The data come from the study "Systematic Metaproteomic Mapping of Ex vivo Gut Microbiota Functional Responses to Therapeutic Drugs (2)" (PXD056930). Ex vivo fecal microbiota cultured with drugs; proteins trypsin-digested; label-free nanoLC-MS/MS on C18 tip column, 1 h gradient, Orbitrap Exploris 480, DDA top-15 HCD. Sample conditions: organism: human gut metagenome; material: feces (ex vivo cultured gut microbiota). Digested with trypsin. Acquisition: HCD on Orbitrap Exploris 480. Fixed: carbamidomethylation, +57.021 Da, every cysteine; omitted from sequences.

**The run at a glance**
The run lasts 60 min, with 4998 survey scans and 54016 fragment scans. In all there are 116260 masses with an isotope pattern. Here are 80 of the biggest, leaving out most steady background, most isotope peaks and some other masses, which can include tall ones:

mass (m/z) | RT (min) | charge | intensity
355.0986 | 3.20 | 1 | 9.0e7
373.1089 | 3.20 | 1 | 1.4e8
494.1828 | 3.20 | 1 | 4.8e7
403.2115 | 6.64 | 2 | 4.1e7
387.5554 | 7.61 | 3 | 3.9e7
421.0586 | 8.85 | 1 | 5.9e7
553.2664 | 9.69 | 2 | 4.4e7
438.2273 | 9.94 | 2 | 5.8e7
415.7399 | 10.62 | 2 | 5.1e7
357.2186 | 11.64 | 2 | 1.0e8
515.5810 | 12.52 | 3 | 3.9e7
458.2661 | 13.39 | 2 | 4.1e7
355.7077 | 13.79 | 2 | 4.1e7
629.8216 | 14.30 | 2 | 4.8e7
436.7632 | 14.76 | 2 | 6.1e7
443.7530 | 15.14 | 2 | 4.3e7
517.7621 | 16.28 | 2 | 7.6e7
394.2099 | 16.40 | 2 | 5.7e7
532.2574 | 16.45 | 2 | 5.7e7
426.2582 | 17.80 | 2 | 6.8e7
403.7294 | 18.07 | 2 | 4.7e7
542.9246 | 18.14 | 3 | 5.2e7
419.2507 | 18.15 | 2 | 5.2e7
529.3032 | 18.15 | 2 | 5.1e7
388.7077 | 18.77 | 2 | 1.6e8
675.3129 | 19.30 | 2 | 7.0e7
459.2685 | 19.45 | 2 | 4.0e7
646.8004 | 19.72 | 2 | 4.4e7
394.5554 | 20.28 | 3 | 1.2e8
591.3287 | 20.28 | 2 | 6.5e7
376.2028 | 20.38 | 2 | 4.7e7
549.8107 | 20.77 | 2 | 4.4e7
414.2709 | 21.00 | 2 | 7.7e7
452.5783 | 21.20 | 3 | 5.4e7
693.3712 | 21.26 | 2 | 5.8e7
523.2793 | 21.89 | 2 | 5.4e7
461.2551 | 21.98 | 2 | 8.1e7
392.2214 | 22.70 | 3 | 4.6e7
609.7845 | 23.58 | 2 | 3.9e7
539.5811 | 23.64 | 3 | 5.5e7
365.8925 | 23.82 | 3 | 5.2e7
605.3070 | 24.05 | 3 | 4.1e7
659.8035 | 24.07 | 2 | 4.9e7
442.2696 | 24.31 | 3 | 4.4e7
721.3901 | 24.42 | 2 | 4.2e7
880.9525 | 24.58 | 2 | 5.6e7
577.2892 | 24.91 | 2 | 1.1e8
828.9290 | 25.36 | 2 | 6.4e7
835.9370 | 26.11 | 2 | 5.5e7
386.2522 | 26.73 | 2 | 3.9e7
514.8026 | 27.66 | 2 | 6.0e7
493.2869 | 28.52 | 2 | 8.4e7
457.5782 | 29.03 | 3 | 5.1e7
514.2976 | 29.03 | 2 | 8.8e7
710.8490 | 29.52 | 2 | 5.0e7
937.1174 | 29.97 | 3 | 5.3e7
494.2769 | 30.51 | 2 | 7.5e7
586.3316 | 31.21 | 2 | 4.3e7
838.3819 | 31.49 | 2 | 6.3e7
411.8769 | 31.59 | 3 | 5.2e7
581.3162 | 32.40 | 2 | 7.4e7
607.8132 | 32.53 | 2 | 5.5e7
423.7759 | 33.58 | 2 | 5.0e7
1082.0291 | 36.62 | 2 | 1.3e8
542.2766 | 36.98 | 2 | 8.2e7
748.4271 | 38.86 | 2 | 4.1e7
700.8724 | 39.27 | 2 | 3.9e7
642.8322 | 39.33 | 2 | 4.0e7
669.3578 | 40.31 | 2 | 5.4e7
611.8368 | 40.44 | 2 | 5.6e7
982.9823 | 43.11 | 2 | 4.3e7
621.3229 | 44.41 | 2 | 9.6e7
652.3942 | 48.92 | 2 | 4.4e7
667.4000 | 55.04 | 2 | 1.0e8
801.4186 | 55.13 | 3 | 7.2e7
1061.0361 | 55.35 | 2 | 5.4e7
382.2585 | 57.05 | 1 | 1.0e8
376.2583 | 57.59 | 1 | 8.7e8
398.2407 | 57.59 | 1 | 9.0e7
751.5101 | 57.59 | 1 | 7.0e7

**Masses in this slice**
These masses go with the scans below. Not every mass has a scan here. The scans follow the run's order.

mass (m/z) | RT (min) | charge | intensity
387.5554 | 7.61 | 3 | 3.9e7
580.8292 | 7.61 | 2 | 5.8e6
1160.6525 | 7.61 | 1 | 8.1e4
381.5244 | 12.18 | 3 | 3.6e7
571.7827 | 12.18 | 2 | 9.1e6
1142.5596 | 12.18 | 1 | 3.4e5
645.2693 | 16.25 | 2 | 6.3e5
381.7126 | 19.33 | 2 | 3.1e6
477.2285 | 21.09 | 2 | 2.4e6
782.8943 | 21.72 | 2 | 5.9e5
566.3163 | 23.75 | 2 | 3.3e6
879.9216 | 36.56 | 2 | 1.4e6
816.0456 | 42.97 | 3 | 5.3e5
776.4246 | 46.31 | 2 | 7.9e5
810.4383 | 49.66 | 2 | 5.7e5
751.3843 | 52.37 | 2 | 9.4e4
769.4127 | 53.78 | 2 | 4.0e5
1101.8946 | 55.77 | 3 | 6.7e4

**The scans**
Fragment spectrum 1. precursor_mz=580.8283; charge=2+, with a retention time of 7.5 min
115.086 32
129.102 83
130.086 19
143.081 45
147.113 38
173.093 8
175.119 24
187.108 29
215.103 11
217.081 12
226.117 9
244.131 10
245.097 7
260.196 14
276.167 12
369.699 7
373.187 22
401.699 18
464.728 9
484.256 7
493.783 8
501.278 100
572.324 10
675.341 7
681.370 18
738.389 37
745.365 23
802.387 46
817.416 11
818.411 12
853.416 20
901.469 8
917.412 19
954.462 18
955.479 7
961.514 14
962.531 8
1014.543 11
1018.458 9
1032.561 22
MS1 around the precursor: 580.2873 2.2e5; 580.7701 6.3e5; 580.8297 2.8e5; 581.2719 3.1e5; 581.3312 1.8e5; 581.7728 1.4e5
Rank 1: KAEETKDVLK [99%]
Peak assignments: 129.102 [y_1-H2O], 130.086 [y_1-NH3], 147.113 [y_1], 260.196 [y_2], 401.699 [b_7++], 572.324 [precursor-NH3++], 802.387 [b_7], 901.469 [b_8], 961.514 [y_8], 1014.543 [b_9], 1032.561 [y_9]

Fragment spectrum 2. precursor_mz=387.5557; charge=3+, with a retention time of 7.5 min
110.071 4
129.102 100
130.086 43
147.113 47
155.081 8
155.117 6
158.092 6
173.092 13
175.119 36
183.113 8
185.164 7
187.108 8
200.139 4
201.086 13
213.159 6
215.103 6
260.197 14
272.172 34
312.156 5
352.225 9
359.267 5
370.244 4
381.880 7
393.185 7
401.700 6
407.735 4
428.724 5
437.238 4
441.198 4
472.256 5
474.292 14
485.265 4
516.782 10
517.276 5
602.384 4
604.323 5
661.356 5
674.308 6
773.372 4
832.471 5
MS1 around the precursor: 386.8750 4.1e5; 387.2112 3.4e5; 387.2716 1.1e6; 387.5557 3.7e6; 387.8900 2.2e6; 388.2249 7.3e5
The same neutral mass as scan 1, at another charge and at about the same time. Recurring here: scan 1's b_7++, y_1 and y_2.
Rank 1: KAEETKDVLK [99%]
Peak assignments: 129.102 [y_1-H2O], 130.086 [y_1-NH3], 147.113 [y_1], 173.092 [int(AE-CO)], 183.113 [b_2-NH3], 185.164 [int(VL-CO)], 187.108 [int(DV-CO)], 200.139 [b_2], 201.086 [int(AE)], 213.159 [int(VL)], 215.103 [int(DV)], 260.197 [y_2], 312.156 [b_3-NH3], 359.267 [y_3], 381.880 [precursor-NH3+++], 393.185 [b_7-NH3++], 401.700 [b_7++], 407.735 [y_7-H2O++], 441.198 [b_4-NH3], 472.256 [y_8-H2O++], 474.292 [y_4], 516.782 [y_9++], 602.384 [y_5], 832.471 [y_7]

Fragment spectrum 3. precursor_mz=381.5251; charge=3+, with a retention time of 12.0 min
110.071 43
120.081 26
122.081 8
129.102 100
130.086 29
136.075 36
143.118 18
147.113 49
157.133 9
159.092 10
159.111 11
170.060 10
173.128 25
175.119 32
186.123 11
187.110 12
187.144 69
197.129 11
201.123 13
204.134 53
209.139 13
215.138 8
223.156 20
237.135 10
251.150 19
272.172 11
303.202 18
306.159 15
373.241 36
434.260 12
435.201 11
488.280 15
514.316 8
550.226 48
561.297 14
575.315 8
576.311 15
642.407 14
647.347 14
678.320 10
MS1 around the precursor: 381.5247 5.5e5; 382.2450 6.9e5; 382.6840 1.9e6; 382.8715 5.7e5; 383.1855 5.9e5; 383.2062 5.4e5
Rank 1: AWHESSAAVGK [90%]
Peak assignments: 110.071 [immonium H], 129.102 [y_1-H2O], 130.086 [y_1-NH3], 147.113 [y_1], 159.092 [immonium W], 186.123 [y_2-H2O], 187.110 [y_2-NH3], 204.134 [y_2], 303.202 [y_3]

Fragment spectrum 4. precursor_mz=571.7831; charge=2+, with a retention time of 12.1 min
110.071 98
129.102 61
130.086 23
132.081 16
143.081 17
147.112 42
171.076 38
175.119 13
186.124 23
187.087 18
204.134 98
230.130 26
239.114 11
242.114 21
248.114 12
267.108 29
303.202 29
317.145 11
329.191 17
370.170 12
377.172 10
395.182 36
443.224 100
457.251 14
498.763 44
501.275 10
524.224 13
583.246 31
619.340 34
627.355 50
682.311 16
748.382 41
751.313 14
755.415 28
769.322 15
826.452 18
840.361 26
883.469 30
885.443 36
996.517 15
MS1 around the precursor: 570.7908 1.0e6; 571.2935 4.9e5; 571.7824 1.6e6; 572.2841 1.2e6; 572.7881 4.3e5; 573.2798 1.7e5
The same neutral mass as scan 3, in a different charge state and at about the same time. Shared peaks include scan 3's y_1, y_2 and y_3.
Rank 1: AWHESSAAVGK [99%]
Peak assignments: 110.071 [immonium H], 129.102 [y_1-H2O], 130.086 [y_1-NH3], 143.081 [int(AA)], 147.112 [y_1], 186.124 [y_2-H2O], 204.134 [y_2], 230.130 [a_2], 239.114 [int(HE-CO)], 267.108 [int(HE)], 303.202 [y_3], 317.145 [int(SSAA)], 377.172 [b_3-H2O], 395.182 [b_3], 443.224 [y_9++], 524.224 [b_4], 619.340 [y_7], 748.382 [y_8], 751.313 [b_7-H2O], 769.322 [b_7], 840.361 [b_8], 885.443 [y_9]

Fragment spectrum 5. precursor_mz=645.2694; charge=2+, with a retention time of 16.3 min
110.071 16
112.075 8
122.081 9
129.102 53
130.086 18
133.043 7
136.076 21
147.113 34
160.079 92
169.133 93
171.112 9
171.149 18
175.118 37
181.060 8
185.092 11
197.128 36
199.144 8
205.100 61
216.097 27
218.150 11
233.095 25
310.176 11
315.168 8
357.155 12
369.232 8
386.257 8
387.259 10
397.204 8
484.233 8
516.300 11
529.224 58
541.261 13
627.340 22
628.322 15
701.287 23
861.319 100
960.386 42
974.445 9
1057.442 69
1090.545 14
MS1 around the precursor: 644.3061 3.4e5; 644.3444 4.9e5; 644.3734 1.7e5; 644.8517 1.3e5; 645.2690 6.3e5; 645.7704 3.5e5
Rank 1: MTPVCCGSSYK [99%]
Peak assignments: 129.102 [y_1-H2O], 130.086 [y_1-NH3], 133.043 [immonium C(cam)], 136.076 [immonium Y], 147.113 [y_1], 169.133 [int(PV-CO)], 197.128 [int(PV)], 205.100 [a_2], 233.095 [b_2], 310.176 [y_2], 357.155 [int(PVC)], 397.204 [y_3], 484.233 [y_4], 529.224 [y_9++], 541.261 [y_5], 701.287 [y_6], 861.319 [y_7], 960.386 [y_8], 1057.442 [y_9]

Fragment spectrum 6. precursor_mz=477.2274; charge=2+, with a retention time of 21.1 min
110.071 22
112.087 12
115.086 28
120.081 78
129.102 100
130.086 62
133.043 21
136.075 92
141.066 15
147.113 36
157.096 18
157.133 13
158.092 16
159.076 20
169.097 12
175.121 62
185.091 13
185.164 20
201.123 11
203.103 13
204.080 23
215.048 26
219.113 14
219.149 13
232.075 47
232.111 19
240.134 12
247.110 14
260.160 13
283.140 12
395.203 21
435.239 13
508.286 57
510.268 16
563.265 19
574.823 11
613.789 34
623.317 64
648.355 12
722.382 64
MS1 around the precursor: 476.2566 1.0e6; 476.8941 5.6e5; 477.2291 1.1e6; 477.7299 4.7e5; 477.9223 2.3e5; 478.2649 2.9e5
Rank 1: ACVDIGYR [99%]
Peak assignments: 112.087 [immonium R-NH3], 133.043 [immonium C(cam)], 136.075 [immonium Y], 158.092 [y_1-NH3], 175.121 [y_1], 204.080 [a_2], 232.075 [b_2], 395.203 [y_3], 508.286 [y_4], 623.317 [y_5], 722.382 [y_6]

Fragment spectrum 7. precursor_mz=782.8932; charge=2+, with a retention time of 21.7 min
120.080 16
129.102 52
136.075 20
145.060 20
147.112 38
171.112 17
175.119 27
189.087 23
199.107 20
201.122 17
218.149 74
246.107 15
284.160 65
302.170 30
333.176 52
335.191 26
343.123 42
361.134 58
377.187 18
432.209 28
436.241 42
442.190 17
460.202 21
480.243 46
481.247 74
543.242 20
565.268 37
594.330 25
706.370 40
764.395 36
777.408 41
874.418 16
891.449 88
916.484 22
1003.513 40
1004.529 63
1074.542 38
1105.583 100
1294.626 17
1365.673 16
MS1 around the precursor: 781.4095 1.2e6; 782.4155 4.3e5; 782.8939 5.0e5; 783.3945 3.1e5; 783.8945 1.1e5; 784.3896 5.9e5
Rank 1: SGTDVTLNAGNVTSTK [99%]
Peak assignments: 129.102 [y_1-H2O], 145.060 [b_2], 147.112 [y_1], 189.087 [int(TS)], 201.122 [int(VT)], 246.107 [b_3], 335.191 [y_3], 343.123 [b_4-H2O], 361.134 [b_4], 432.209 [a_5], 436.241 [y_4], 442.190 [b_5-H2O], 460.202 [b_5], 543.242 [b_6-H2O], 706.370 [y_7], 777.408 [y_8], 874.418 [y_9-NH3], 891.449 [y_9], 1004.529 [y_10], 1105.583 [y_11]

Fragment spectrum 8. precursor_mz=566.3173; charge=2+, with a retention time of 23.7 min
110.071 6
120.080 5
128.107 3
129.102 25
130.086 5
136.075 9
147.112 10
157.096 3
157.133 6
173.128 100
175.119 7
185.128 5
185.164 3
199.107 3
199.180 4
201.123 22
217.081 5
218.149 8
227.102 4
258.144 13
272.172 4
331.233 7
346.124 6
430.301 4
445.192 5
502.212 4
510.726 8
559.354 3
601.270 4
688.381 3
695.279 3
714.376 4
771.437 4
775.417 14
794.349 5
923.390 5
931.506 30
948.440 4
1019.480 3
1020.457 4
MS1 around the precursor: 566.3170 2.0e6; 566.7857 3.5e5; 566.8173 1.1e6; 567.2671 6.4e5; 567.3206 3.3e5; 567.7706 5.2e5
Rank 1: TVGVSEEVLAK [99%]
Peak assignments: 129.102 [y_1-H2O], 130.086 [y_1-NH3], 147.112 [y_1], 157.096 [int(VG)], 157.133 [int(LA-CO)], 173.128 [a_2], 185.128 [int(LA)], 201.123 [b_2], 217.081 [int(SE)], 218.149 [y_2], 258.144 [b_3], 331.233 [y_3], 346.124 [int(SEE)], 430.301 [y_4], 445.192 [int(VSEE)], 688.381 [y_6], 775.417 [y_7], 931.506 [y_9]

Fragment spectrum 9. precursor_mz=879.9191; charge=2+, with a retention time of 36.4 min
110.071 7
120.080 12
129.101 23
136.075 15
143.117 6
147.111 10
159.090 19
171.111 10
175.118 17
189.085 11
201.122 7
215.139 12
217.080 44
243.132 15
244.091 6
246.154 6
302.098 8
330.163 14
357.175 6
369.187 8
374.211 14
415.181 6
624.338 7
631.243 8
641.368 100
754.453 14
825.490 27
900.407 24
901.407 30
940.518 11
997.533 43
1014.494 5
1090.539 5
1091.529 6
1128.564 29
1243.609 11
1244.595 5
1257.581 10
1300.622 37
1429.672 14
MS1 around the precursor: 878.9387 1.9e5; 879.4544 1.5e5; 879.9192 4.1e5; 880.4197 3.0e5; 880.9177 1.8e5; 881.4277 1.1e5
Rank 1: SEIEGDMGDALPGLQAR [99%]
Peak assignments: 143.117 [int(GL-CO)], 171.111 [int(GL)], 175.118 [y_1], 189.085 [a_2], 215.139 [int(EI-CO)], 217.080 [b_2], 243.132 [int(EI)], 244.091 [int(GDA)], 246.154 [y_2], 302.098 [int(EGD)], 330.163 [b_3], 357.175 [int(GDAL)], 374.211 [y_3], 415.181 [int(IEGD)], 624.338 [y_6-NH3], 641.368 [y_6], 754.453 [y_7], 825.490 [y_8], 940.518 [y_9], 997.533 [y_10], 1128.564 [y_11], 1243.609 [y_12], 1300.622 [y_13], 1429.672 [y_14]

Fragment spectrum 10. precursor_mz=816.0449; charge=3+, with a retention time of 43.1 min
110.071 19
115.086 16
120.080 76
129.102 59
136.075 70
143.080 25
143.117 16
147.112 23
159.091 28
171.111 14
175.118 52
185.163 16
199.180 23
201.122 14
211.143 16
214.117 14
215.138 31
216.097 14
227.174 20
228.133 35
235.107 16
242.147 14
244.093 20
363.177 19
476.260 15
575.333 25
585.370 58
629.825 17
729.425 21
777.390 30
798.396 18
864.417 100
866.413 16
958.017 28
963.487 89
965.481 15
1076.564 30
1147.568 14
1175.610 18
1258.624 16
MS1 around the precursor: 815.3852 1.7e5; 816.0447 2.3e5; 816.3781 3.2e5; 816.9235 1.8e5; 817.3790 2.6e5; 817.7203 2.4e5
Rank 1: AAASESFGYNEDQIVSSDVIGMR [90%]
Peak assignments: 115.086 [a_2], 120.080 [immonium F], 136.075 [immonium Y], 143.080 [b_2], 143.117 [int(IG-CO)], 171.111 [int(IG)], 175.118 [y_1], 214.117 [b_3], 216.097 [int(NE-CO)], 235.107 [int(SF)], 242.147 [int(QI)], 244.093 [int(NE)], 363.177 [y_3], 476.260 [y_4], 575.333 [y_5], 777.390 [y_7], 864.417 [y_8], 963.487 [y_9], 1076.564 [y_10]

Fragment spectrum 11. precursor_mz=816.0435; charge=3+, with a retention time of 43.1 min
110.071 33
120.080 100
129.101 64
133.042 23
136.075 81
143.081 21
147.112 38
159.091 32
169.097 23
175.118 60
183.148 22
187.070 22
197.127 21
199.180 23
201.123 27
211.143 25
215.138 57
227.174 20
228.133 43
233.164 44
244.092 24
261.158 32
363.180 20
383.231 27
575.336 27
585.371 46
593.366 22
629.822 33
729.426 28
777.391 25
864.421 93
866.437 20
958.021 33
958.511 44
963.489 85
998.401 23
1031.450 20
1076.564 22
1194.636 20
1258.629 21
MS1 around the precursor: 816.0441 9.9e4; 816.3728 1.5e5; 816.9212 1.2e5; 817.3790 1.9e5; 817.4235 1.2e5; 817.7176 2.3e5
Same precursor as scan 10 and at about the same time. The peaks in common include that scan's b_2, y_1, y_3, y_5, y_7, y_8, y_9 and y_10.
Rank 1: AAASESFGYNEDQIVSSDVIGMR [90%]
Peak assignments: 120.080 [immonium F], 136.075 [immonium Y], 143.081 [b_2], 175.118 [y_1], 363.180 [y_3], 575.336 [y_5], 777.391 [y_7], 864.421 [y_8], 963.489 [y_9], 1076.564 [y_10]

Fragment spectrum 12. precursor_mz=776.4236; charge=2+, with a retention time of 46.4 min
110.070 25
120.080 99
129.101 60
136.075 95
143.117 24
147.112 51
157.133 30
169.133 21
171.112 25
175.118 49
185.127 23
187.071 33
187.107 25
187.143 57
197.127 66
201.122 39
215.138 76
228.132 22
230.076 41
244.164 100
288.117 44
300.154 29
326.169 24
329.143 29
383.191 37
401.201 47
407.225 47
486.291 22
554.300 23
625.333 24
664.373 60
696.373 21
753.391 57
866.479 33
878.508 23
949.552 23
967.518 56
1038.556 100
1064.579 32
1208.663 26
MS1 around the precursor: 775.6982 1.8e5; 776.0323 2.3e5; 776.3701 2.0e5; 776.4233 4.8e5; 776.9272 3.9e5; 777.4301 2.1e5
Rank 1: LTEGIATLGAAFYPK [99%]
Peak assignments: 120.080 [immonium F], 129.101 [y_1-H2O], 136.075 [immonium Y], 143.117 [int(GI-CO)], 147.112 [y_1], 157.133 [int(IA-CO)], 171.112 [int(GI)], 185.127 [int(IA)], 187.071 [int(EG)], 187.143 [a_2], 197.127 [b_2-H2O], 215.138 [b_2], 244.164 [y_2], 288.117 [int(TEG)], 300.154 [int(EGI)], 326.169 [b_3-H2O], 383.191 [b_4-H2O], 401.201 [b_4], 407.225 [y_3], 554.300 [y_4], 625.333 [y_5], 696.373 [y_6], 753.391 [y_7], 866.479 [y_8], 967.518 [y_9], 1038.556 [y_10], 1208.663 [y_12]

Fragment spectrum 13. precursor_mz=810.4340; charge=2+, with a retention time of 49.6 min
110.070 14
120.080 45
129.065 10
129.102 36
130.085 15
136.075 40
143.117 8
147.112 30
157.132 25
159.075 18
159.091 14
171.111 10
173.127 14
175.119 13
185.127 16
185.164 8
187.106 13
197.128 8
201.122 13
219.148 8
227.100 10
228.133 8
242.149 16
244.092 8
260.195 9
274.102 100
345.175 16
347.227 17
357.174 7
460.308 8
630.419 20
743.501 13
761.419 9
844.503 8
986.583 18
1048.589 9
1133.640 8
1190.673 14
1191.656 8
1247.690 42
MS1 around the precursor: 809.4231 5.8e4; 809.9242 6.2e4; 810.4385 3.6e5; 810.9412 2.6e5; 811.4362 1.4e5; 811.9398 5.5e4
Rank 1: TGDVGGFNELGLLSIK [99%]
Peak assignments: 120.080 [immonium F], 129.102 [y_1-H2O], 130.085 [y_1-NH3], 143.117 [int(LG-CO)], 147.112 [y_1], 159.075 [b_2], 171.111 [int(LG)], 173.127 [int(LS-CO)], 201.122 [int(LS)], 244.092 [int(NE)], 260.195 [y_2], 274.102 [b_3], 347.227 [y_3], 357.174 [int(NEL)], 460.308 [y_4], 630.419 [y_6], 743.501 [y_7], 986.583 [y_9], 1133.640 [y_10], 1190.673 [y_11], 1247.690 [y_12]

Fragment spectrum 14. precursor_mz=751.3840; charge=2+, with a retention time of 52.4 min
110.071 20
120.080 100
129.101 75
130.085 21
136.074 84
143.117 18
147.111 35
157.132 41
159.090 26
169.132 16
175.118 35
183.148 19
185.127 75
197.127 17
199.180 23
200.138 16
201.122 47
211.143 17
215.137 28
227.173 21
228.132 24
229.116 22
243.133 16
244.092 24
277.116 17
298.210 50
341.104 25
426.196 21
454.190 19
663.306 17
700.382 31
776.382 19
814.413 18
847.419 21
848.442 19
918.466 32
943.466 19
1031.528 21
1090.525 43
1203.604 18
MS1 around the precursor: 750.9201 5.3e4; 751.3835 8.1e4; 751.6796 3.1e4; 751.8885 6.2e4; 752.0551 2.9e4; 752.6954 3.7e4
Rank 1: QDNLLAAIWQDSK [99%]
Peak assignments: 129.101 [y_1-H2O], 130.085 [y_1-NH3], 147.111 [y_1], 159.090 [immonium W], 244.092 [b_2], 341.104 [b_3-NH3], 454.190 [b_4-NH3], 663.306 [y_5], 776.382 [y_6], 847.419 [y_7], 918.466 [y_8], 1031.528 [y_9]

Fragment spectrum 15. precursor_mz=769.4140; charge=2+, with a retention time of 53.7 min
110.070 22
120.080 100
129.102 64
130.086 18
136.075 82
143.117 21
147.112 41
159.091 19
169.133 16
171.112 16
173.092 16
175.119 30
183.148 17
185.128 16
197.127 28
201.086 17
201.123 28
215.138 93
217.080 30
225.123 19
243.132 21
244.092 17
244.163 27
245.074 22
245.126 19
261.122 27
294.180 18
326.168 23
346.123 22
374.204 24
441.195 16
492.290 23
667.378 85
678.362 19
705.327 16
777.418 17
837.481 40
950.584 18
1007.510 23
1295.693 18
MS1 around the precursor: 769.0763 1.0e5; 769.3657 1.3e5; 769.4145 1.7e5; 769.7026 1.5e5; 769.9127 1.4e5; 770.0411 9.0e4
Rank 1: EITDELGIPYLFK [99%]
Peak assignments: 120.080 [immonium F], 129.102 [y_1-H2O], 130.086 [y_1-NH3], 136.075 [immonium Y], 143.117 [int(LG-CO)], 147.112 [y_1], 171.112 [int(LG)], 215.138 [a_2], 217.080 [int(TD)], 225.123 [b_2-H2O], 243.132 [b_2], 245.074 [int(DE)], 261.122 [int(PY)], 294.180 [y_2], 326.168 [b_3-H2O], 346.123 [int(TDE)], 374.204 [int(IPY)], 441.195 [b_4-H2O], 667.378 [y_5], 837.481 [y_7], 1295.693 [y_11]

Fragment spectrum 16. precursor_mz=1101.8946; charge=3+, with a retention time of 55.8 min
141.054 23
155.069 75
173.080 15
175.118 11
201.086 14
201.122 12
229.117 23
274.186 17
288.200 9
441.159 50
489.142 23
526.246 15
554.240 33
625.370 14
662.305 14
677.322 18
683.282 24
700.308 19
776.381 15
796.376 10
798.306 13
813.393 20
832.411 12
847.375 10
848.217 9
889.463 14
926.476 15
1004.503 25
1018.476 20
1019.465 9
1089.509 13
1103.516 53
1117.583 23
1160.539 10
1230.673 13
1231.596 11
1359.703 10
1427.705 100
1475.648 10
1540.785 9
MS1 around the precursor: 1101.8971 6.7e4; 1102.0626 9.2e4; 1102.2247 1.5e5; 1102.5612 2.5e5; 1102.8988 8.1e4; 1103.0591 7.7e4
Rank 1: [Gln->pyro-Glu]-QVDDLEELDIGIQALAAIPVGAAGEGIGESDVR [70%]; or [Gln->pyro-Glu]-QVDDLEELDIGIQAIAAIPVGAAGEGIGESDVR [20%]
Peak assignments, assuming the first: 175.118 [y_1], 274.186 [y_2], 441.159 [b_4], 526.246 [a_5], 554.240 [b_5], 662.305 [y_6], 683.282 [b_6], 832.411 [y_8], 1018.476 [y_10], 1089.509 [y_11], 1160.539 [y_12]

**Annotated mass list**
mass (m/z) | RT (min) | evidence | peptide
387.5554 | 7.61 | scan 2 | KAEETKDVLK
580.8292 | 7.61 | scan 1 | KAEETKDVLK
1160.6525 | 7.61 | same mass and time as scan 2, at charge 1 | KAEETKDVLK
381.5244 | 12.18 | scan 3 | AWHESSAAVGK
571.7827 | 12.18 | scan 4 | AWHESSAAVGK
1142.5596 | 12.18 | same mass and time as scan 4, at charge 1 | AWHESSAAVGK
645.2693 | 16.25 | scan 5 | MTPVCCGSSYK
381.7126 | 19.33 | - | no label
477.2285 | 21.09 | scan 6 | ACVDIGYR
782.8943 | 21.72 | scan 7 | SGTDVTLNAGNVTSTK
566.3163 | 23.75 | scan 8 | TVGVSEEVLAK
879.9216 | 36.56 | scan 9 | SEIEGDMGDALPGLQAR
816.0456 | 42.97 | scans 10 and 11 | AAASESFGYNEDQIVSSDVIGMR
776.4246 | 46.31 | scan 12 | LTEGIATLGAAFYPK
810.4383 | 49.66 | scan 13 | TGDVGGFNELGLLSIK
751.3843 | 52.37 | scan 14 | QDNLLAAIWQDSK
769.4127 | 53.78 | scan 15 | EITDELGIPYLFK
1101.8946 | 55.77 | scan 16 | [Gln->pyro-Glu]-QVDDLEELDIGIQALAAIPVGAAGEGIGESDVR (I or L uncertain)